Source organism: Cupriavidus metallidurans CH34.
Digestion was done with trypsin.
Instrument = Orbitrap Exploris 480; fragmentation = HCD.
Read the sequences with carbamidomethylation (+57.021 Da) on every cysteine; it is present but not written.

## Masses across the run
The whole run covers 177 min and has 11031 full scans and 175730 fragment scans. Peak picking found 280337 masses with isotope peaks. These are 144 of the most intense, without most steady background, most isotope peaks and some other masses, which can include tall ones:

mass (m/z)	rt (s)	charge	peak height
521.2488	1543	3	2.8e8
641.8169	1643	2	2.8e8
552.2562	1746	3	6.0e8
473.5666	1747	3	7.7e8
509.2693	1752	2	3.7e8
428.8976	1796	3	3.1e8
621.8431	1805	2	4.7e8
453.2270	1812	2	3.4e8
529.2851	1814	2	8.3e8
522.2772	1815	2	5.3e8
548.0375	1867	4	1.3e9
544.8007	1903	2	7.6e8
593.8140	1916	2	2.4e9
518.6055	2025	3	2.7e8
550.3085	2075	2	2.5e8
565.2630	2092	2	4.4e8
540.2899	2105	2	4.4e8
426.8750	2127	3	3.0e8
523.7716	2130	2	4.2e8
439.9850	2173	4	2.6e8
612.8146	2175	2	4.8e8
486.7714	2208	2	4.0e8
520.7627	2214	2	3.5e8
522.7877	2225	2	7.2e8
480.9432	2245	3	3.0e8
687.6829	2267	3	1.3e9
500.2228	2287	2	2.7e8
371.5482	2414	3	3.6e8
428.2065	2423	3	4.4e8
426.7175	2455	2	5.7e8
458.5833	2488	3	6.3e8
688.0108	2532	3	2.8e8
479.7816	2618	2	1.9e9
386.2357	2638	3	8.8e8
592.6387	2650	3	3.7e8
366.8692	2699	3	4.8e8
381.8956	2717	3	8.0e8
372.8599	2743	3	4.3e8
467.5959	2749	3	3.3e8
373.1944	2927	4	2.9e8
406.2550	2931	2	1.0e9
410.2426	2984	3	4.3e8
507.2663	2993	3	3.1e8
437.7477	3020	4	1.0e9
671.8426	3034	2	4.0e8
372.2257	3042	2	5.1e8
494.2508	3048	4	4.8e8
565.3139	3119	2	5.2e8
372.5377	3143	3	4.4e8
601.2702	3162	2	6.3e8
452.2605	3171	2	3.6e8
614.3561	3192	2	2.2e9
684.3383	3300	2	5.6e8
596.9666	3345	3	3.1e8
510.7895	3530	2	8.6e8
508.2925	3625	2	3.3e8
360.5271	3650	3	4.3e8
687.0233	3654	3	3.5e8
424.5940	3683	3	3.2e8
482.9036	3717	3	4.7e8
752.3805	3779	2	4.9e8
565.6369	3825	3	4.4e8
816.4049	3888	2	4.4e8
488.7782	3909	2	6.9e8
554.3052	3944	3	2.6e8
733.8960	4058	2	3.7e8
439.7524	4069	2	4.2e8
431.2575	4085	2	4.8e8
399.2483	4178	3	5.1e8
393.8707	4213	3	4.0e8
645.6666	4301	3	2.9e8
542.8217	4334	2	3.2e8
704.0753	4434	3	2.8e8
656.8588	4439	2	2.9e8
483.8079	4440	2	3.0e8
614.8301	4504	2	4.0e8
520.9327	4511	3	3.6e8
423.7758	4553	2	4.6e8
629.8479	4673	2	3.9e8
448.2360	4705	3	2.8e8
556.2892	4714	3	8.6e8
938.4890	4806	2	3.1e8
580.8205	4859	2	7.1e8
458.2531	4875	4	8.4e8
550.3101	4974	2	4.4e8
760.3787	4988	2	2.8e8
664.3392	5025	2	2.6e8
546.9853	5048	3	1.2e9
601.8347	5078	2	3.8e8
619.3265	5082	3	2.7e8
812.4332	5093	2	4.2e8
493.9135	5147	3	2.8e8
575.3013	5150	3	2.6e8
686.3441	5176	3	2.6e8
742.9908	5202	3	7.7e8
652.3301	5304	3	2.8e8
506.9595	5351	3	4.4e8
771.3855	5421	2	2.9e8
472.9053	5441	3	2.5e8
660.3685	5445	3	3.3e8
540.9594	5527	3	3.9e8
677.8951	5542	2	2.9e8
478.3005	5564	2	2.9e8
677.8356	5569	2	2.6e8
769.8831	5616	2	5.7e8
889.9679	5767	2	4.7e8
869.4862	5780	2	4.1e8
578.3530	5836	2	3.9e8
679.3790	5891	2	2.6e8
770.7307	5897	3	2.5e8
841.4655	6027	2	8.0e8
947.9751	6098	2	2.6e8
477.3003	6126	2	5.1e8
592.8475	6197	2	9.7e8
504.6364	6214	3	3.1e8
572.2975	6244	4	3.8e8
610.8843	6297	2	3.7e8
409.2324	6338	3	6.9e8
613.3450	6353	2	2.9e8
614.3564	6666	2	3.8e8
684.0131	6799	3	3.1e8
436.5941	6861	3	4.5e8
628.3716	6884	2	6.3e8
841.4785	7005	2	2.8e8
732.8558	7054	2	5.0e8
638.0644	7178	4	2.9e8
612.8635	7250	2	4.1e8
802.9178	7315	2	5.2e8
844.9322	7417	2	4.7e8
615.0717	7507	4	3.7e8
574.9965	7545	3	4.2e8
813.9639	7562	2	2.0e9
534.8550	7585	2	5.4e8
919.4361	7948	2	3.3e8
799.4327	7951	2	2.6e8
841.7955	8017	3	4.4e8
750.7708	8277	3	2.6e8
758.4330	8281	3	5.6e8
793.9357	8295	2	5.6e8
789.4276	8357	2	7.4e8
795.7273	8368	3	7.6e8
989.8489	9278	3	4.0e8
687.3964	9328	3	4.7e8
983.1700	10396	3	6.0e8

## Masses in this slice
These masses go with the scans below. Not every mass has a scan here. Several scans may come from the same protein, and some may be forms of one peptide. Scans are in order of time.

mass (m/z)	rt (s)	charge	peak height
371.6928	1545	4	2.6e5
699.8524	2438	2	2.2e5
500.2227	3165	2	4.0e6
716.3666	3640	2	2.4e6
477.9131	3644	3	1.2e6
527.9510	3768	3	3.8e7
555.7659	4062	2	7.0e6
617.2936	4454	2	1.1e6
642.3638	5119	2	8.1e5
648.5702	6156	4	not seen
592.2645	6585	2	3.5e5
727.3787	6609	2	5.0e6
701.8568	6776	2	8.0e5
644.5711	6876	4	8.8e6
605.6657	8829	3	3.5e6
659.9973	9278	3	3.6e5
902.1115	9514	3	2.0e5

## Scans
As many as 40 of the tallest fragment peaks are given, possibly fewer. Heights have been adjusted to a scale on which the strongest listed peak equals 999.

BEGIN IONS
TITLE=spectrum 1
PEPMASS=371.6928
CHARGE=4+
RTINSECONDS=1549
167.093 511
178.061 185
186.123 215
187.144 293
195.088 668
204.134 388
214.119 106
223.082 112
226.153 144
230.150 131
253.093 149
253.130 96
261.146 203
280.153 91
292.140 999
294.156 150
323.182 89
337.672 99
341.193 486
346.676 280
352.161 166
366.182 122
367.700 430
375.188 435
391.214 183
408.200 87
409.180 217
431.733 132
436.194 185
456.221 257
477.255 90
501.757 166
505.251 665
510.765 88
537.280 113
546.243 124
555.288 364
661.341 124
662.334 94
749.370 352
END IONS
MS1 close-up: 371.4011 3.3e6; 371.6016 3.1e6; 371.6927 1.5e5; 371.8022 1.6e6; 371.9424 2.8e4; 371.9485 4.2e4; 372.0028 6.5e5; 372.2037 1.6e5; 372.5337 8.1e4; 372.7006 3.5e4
Peptide call: no peptide assigned

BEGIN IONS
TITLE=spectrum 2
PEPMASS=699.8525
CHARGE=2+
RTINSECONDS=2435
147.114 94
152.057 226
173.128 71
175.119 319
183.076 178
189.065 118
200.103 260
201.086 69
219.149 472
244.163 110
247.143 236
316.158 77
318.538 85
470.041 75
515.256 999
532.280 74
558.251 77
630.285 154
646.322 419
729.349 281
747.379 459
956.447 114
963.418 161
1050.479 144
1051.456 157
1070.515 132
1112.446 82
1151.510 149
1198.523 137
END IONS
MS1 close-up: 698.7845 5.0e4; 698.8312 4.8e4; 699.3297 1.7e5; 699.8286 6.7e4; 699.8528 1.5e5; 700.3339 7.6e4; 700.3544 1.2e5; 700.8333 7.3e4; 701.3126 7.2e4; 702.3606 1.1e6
Peptide call: LSQNNIVDPENR, 0.90
Protein: YcaO domain-containing protein (Rmet_4822, Q1LDU2)
Fragment matches: 175.12 [y1], 515.26 [y4], 630.29 [y5], 729.35 [y6], 1070.52 [y9], 173.13 [a2]

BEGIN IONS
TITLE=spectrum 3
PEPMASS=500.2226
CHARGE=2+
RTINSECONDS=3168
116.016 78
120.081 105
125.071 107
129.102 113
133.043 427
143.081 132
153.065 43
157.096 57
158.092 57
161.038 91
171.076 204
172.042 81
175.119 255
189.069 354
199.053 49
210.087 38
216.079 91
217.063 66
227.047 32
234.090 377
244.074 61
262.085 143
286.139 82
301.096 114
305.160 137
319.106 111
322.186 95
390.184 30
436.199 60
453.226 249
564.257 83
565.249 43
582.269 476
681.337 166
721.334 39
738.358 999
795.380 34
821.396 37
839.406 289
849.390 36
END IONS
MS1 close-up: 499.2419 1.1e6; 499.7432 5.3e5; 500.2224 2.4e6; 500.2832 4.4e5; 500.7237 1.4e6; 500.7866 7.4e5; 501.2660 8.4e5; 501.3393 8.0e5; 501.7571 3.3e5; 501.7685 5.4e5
Peptide call: CAEMLGYR, 0.30
Protein: histidine kinase (Rmet_6548, D3DXY5), if the peptide is right
Fragment matches: 175.12 [y1], 839.41 [y7], 158.09 [y1-NH3], 821.40 [y7-H2O], 133.04 [a1]

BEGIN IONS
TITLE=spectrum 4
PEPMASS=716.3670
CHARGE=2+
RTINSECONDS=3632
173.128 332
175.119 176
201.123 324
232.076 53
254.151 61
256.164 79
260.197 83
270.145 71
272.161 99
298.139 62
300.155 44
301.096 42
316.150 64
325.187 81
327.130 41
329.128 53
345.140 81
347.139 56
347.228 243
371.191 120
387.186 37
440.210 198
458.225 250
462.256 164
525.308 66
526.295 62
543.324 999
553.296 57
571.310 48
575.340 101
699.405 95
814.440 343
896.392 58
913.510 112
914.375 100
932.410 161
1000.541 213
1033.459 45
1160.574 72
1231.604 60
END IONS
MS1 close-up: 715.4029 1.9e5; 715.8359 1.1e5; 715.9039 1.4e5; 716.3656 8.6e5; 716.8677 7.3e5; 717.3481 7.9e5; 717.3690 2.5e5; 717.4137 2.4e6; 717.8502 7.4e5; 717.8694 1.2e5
Peptide call: SLACSVVGDPATVR, 0.99
Protein: Luciferase-like monooxygenase (Rmet_5936, Q1LAN1)
Fragment matches: 175.12 [y1], 543.32 [y5], 814.44 [y8], 913.51 [y9], 1000.54 [y10], 1160.57 [y11], 1231.60 [y12], 201.12 [b2], 272.16 [b3], 525.31 [y5-H2O], 526.30 [y5-NH3], 254.15 [b3-H2O], 173.13 [a2], 232.08 [int(AC)], 256.16 [int(VVG)], 270.15 [int(PAT)], 329.13 [int(CSV-H2O)], 347.14 [int(CSV)], 371.19 [int(VVGD)]

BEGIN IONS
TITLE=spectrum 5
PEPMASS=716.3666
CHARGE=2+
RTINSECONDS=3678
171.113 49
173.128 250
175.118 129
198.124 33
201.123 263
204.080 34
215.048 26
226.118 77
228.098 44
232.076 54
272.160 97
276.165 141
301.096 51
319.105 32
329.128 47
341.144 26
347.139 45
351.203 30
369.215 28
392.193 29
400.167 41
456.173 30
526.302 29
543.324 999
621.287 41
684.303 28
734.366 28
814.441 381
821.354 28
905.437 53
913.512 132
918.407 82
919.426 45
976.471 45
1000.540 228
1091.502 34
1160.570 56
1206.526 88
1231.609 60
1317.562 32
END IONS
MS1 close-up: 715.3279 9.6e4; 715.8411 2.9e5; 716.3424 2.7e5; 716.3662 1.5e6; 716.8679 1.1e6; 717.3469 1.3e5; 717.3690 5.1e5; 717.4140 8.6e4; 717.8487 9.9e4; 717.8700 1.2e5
Same precursor as scan 4. The peaks in common include that scan's b3, y1, y5, y8, y9, y10, y11 and y12.
Peptide call: SLACSVVGDPATVR, 0.99
Protein: Luciferase-like monooxygenase (Rmet_5936, Q1LAN1)
Fragment matches: 175.12 [y1], 543.32 [y5], 814.44 [y8], 913.51 [y9], 1000.54 [y10], 1160.57 [y11], 1231.61 [y12], 201.12 [b2], 272.16 [b3], 526.30 [y5-NH3], 173.13 [a2], 204.08 [int(AC-CO)], 232.08 [int(AC)], 301.10 [int(ACS-H2O)], 319.11 [int(ACS)], 329.13 [int(CSV-H2O)], 341.14 [int(GDPA)], 347.14 [int(CSV)], 369.22 [int(PATV)]

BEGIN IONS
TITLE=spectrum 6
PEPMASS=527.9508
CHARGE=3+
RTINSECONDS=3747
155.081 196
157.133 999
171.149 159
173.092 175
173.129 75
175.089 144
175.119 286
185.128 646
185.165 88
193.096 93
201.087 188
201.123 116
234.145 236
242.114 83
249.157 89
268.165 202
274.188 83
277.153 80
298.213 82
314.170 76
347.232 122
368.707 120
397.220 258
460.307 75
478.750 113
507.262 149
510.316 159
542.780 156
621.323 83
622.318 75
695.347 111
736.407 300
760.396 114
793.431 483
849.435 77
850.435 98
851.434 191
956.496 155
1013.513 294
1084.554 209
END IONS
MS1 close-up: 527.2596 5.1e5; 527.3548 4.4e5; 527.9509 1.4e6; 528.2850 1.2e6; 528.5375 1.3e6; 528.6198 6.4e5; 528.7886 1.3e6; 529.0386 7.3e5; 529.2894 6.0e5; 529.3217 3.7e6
Peptide call: unidentified

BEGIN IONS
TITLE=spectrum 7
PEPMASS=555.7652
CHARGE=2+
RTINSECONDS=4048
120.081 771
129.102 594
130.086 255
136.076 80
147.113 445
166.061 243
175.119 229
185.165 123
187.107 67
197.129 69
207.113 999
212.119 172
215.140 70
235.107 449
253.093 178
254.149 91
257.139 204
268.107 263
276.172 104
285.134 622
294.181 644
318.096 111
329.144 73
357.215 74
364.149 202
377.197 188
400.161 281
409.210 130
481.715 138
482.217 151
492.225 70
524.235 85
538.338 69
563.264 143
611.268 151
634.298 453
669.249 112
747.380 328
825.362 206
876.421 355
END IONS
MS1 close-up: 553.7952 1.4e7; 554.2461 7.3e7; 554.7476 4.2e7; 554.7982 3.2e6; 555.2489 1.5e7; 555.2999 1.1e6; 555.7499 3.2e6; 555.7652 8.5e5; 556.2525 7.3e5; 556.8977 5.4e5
Peptide call: SFEIAADAMR, 0.99
Protein: Luciferase-like monooxygenase (Rmet_5936, Q1LAN1)
Fragment matches: 175.12 [y1], 377.20 [y3], 492.23 [y4], 563.26 [y5], 634.30 [y6], 747.38 [y7], 876.42 [y8], 235.11 [b2], 364.15 [b3], 207.11 [a2], 329.14 [int(AADA)], 120.08 [Imm-F]

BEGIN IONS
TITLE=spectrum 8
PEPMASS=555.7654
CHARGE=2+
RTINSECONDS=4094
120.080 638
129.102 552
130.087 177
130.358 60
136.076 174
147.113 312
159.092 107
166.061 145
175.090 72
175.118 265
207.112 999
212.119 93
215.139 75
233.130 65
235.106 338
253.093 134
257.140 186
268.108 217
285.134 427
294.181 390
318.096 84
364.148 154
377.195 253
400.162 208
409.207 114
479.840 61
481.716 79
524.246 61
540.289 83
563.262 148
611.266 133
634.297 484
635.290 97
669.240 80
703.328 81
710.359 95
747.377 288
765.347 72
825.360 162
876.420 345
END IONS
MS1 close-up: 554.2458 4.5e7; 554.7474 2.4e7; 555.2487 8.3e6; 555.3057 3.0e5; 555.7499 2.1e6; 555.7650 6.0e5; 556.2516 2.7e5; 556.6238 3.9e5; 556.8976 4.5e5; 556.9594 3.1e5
The same precursor as scan 7. The peaks in common include scan 7's b2, b3, y1, y3, y5, y6, y7 and y8.
Peptide call: SFEIAADAMR, 0.99
Protein: Luciferase-like monooxygenase (Rmet_5936, Q1LAN1)
Fragment matches: 175.12 [y1], 377.20 [y3], 563.26 [y5], 634.30 [y6], 747.38 [y7], 876.42 [y8], 235.11 [b2], 364.15 [b3], 207.11 [a2], 120.08 [Imm-F]

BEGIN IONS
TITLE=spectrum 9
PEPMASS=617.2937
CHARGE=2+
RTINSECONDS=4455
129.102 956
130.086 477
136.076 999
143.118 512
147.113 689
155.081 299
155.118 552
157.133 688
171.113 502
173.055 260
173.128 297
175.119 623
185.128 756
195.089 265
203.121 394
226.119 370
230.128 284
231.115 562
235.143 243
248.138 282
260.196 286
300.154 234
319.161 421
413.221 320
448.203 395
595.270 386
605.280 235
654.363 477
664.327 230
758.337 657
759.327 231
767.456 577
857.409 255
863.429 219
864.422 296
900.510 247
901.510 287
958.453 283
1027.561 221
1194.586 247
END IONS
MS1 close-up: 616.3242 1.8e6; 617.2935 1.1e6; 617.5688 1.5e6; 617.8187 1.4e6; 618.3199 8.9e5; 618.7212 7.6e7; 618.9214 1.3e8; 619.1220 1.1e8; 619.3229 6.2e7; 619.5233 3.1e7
Peptide call: QFTVYFEGDK, 0.99
Protein: Outer membrane protein assembly factor BamE (omlA, Q1LJ28)
Fragment matches: 147.11 [y1], 319.16 [y3], 448.20 [y4], 595.27 [y5], 758.34 [y6], 857.41 [y7], 958.45 [y8], 129.10 [y1-H2O], 130.09 [y1-NH3], 248.14 [a2], 136.08 [Imm-Y]

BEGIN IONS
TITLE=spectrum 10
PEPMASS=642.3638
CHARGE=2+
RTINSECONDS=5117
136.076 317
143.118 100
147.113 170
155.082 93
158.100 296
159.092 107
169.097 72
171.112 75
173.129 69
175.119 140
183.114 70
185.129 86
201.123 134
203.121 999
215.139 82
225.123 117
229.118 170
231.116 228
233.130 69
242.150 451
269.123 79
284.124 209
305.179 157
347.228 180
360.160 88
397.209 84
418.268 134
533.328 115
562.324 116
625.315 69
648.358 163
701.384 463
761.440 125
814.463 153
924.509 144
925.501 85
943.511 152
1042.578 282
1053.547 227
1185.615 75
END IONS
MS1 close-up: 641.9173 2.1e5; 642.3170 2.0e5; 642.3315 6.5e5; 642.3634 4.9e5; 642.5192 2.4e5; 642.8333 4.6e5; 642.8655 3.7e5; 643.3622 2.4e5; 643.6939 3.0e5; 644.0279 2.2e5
Peptide call: IQVELPADISAK, 0.99
Protein: YcaO domain-containing protein (Rmet_4822, Q1LDU2)
Fragment matches: 147.11 [y1], 305.18 [y3], 418.27 [y4], 701.38 [y7], 814.46 [y8], 943.51 [y9], 1042.58 [y10], 242.15 [b2], 201.12 [y2-NH3], 925.50 [y9-H2O], 225.12 [b2-NH3], 284.12 [int(PAD)], 397.21 [int(LPAD)]
Looks chimeric with: MVEYLDSVSLK, charge 2, m/z 642.33; its peaks: 231.12 [b2], 347.23 [y3], 360.16 [b3], 533.33 [y5], 648.36 [y6], 761.44 [y7], 924.51 [y8], 1053.55 [y9]

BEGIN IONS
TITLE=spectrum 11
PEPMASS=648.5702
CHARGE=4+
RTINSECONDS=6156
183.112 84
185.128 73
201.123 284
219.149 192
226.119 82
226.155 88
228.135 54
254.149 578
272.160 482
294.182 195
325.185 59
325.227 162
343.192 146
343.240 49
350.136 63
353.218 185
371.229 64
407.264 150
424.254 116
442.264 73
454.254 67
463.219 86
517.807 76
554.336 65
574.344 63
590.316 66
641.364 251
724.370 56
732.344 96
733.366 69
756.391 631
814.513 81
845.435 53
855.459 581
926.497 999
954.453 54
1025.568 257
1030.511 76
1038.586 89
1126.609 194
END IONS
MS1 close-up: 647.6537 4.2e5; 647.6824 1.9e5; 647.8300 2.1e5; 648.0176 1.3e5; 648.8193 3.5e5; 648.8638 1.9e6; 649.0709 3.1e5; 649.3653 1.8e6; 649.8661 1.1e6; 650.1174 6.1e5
Peptide call: FVDDLRPDELM[Oxidation]LTGQIYDHAAR, 0.60
Protein: Luciferase-like monooxygenase (Rmet_5936, Q1LAN1), if the peptide is right
Fragment matches: 454.25 [y4], 732.34 [y6], 845.44 [y7], 1030.51 [y9], 219.15 [a2]

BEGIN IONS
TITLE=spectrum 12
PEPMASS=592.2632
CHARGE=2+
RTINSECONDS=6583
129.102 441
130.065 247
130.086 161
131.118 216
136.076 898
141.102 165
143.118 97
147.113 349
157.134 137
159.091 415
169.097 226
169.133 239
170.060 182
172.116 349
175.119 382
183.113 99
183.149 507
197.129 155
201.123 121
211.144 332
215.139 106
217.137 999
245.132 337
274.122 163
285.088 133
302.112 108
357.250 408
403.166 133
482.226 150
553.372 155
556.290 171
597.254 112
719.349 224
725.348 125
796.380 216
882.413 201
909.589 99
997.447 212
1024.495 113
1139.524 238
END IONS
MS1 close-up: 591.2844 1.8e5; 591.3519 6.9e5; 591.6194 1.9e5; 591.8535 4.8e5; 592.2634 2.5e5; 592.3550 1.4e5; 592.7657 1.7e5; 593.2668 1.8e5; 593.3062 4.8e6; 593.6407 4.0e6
Peptide call: WDYYFSFR, 0.95
Protein: Outer membrane protein assembly factor BamE (omlA, Q1LJ28)
Fragment matches: 175.12 [y1], 556.29 [y4], 719.35 [y5], 882.41 [y6], 997.45 [y7], 302.11 [b2], 274.12 [a2], 136.08 [Imm-Y], 159.09 [Imm-W]

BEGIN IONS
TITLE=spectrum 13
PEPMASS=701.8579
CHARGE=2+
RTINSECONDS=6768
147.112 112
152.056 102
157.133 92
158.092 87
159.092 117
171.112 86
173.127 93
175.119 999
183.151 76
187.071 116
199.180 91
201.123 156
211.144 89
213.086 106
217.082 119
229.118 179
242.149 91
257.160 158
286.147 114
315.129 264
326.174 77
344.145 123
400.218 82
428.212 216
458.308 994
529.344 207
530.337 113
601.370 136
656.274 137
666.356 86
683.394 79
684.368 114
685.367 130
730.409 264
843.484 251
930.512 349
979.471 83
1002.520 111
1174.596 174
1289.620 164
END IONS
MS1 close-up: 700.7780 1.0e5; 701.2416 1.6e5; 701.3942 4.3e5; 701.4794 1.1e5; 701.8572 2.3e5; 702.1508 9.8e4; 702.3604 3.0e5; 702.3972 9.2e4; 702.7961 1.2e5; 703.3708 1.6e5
Peptide call: LDDESLEALLER, 0.99
Protein: YcaO domain-containing protein (Rmet_4822, Q1LDU2)
Fragment matches: 175.12 [y1], 601.37 [y5], 730.41 [y6], 843.48 [y7], 1174.60 [y10], 1289.62 [y11], 229.12 [b2], 344.15 [b3], 158.09 [y1-NH3], 286.15 [y2-H2O], 400.22 [y3-NH3], 201.12 [a2], 217.08 [int(ES)]

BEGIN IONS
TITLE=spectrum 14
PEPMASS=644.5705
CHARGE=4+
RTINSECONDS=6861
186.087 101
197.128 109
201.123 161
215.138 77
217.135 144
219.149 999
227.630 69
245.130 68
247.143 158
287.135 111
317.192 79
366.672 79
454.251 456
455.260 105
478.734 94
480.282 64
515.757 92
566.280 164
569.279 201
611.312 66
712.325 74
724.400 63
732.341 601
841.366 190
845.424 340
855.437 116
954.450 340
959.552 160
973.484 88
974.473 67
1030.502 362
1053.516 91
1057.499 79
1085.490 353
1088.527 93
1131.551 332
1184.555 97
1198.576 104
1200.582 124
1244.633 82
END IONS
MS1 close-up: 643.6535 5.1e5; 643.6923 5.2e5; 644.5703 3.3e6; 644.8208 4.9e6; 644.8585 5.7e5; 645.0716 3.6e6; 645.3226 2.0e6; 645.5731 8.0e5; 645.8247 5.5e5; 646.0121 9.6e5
Peptide call: FVDDLRPDELMLTGQIYDHAAR, 0.99
Protein: Luciferase-like monooxygenase (Rmet_5936, Q1LAN1)
Fragment matches: 317.19 [y3], 454.25 [y4], 227.63 [y4^2], 569.28 [y5], 732.34 [y6], 366.67 [y6^2], 845.42 [y7], 973.48 [y8], 1030.50 [y9], 515.76 [y9^2], 1131.55 [y10], 566.28 [y10^2], 1244.63 [y11], 247.14 [b2], 1200.58 [b10], 478.73 [y8-NH3^2], 219.15 [a2], 186.09 [int(GQ)], 197.13 [int(LT-H2O)], 215.14 [int(LT)], 217.14 [int(LM-CO)], 245.13 [int(LM)], 287.14 [int(TGQ)]

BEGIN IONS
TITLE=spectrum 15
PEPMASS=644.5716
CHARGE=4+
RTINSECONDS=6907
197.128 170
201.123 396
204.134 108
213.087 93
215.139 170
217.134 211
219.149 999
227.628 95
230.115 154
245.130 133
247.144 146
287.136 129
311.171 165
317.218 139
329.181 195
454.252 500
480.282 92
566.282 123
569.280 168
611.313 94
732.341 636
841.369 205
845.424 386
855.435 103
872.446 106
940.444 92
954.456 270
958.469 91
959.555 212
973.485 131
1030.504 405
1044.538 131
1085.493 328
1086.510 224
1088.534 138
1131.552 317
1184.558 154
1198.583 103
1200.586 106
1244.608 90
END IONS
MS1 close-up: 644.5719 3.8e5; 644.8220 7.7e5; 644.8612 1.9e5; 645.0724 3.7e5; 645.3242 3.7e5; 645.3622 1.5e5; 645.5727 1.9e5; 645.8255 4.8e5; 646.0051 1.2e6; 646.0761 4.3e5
The same precursor as scan 14. Shared peaks include that scan's y4^2, y5, y6, y7, y8, y9, y10 and y10^2.
Peptide call: FVDDLRPDELMLTGQIYDHAAR, 0.90
Protein: Luciferase-like monooxygenase (Rmet_5936, Q1LAN1)
Fragment matches: 454.25 [y4], 227.63 [y4^2], 569.28 [y5], 732.34 [y6], 845.42 [y7], 973.49 [y8], 1030.50 [y9], 1131.55 [y10], 566.28 [y10^2], 247.14 [b2], 958.47 [b8], 1200.59 [b10], 940.44 [b8-H2O], 219.15 [a2], 197.13 [int(LT-H2O)], 213.09 [int(PD)], 215.14 [int(LT)], 217.13 [int(LM-CO)], 245.13 [int(LM)], 287.14 [int(TGQ)]

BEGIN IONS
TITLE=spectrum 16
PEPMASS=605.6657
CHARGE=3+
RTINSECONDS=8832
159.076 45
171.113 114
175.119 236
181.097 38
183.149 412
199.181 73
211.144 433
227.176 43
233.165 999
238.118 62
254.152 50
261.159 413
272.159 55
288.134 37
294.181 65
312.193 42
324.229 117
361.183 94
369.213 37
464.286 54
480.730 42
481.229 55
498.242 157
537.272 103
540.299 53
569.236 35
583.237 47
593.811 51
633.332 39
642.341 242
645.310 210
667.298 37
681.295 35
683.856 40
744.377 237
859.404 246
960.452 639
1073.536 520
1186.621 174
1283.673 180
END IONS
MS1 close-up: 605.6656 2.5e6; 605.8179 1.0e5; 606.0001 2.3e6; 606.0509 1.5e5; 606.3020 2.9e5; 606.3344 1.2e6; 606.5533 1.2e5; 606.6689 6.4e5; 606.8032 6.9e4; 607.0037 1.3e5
Peptide call: FLLGTPLLTDVFHADR, 0.99
Protein: Outer membrane protein assembly factor BamE (omlA, Q1LJ28)
Fragment matches: 175.12 [y1], 361.18 [y3], 181.10 [y3^2], 498.24 [y4], 645.31 [y5], 744.38 [y6], 859.40 [y7], 960.45 [y8], 480.73 [y8^2], 1073.54 [y9], 537.27 [y9^2], 1186.62 [y10], 593.81 [y10^2], 1283.67 [y11], 642.34 [y11^2], 261.16 [b2], 633.33 [y11-H2O^2], 683.86 [y12-H2O^2], 233.17 [a2], 159.08 [int(GT)], 171.11 [int(LG)], 183.15 [int(PL-CO)], 199.18 [int(LL-CO)], 211.14 [int(PL)], 227.18 [int(LL)], 272.16 [int(LGT)], 294.18 [int(TPL-H2O)], 312.19 [int(TPL)], 324.23 [int(PLL)], 369.21 [int(LGTP)], 540.30 [int(PLLTD)]

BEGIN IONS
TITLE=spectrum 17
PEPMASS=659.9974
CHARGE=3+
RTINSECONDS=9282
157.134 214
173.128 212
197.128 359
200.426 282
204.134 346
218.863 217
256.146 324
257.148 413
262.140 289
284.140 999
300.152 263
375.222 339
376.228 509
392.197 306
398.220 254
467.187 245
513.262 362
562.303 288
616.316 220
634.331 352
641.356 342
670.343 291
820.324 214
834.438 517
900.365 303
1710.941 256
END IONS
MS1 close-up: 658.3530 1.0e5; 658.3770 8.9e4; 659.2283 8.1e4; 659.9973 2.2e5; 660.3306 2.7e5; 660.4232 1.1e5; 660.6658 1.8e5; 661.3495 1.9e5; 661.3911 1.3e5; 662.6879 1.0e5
Peptide call: NSNTEEAATLLSILEGMGK, 0.60
Protein: YcaO domain-containing protein (Rmet_4822, Q1LDU2), if the peptide is right
Fragment matches: 204.13 [y2], 392.20 [y4], 634.33 [y6], 834.44 [y8], 616.32 [y6-H2O], 900.37 [b9-H2O]

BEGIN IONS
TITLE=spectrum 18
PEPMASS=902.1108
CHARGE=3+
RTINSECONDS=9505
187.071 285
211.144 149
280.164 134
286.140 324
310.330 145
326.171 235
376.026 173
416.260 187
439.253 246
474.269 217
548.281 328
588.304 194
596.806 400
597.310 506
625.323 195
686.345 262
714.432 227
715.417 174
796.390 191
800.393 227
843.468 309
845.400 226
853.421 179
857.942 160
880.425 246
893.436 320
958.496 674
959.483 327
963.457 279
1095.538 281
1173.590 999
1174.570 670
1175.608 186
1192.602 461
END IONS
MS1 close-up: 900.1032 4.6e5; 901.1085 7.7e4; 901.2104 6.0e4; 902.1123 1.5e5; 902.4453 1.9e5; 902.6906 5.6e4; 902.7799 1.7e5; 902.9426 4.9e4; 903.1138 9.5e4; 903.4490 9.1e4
Peptide call: DALPVEILDEYCLPIYNPDGELR, 0.90
Protein: YcaO domain-containing protein (Rmet_4822, Q1LDU2)
Fragment matches: 474.27 [y4], 686.35 [y6], 800.39 [y7], 963.46 [y8], 1173.59 [y10], 187.07 [b2], 625.32 [b6], 796.39 [y13-H2O^2], 326.17 [int(PVE)], 439.25 [int(LPVE)]

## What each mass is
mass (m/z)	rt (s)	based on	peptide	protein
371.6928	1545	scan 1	not assigned	-
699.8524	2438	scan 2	LSQNNIVDPENR	YcaO domain-containing protein (Q1LDU2)
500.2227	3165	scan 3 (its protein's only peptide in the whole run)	CAEMLGYR (only a guess)	histidine kinase (D3DXY5), if the peptide is right (rests on one peptide)
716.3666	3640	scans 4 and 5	SLACSVVGDPATVR	Luciferase-like monooxygenase (Q1LAN1)
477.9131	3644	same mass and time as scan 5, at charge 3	SLACSVVGDPATVR	Luciferase-like monooxygenase (Q1LAN1)
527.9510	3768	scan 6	not assigned	-
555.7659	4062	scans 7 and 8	SFEIAADAMR	Luciferase-like monooxygenase (Q1LAN1)
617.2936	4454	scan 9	QFTVYFEGDK	omlA
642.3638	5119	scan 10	IQVELPADISAK	YcaO domain-containing protein (Q1LDU2)
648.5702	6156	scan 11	FVDDLRPDELM[Oxidation]LTGQIYDHAAR (uncertain)	Luciferase-like monooxygenase (Q1LAN1), if the peptide is right
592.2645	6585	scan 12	WDYYFSFR	omlA
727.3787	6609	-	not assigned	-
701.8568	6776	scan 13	LDDESLEALLER	YcaO domain-containing protein (Q1LDU2)
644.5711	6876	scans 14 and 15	FVDDLRPDELMLTGQIYDHAAR	Luciferase-like monooxygenase (Q1LAN1)
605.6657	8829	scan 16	FLLGTPLLTDVFHADR	omlA
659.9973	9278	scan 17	NSNTEEAATLLSILEGMGK (uncertain)	YcaO domain-containing protein (Q1LDU2), if the peptide is right
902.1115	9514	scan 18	DALPVEILDEYCLPIYNPDGELR	YcaO domain-containing protein (Q1LDU2)

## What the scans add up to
- Scans 2, 10, 13 and 18: 4 peptides of YcaO domain-containing protein (Rmet_4822, Q1LDU2). These scans cover residues 71-82, 89-100, 261-283 and 570-581 of its 734 residues. Scan 17 may belong here too.
- Scans 4, 5, 7, 8, 14 and 15: 3 peptides of Luciferase-like monooxygenase (Rmet_5936, Q1LAN1). These scans cover residues 281-294, 300-321 and 324-333 of its 343 residues. Scan 11 may belong here too.
- Scans 9, 12 and 16: 3 peptides of Outer membrane protein assembly factor BamE (omlA, Q1LJ28). These scans cover residues 114-137 and 148-157 of its 258 residues.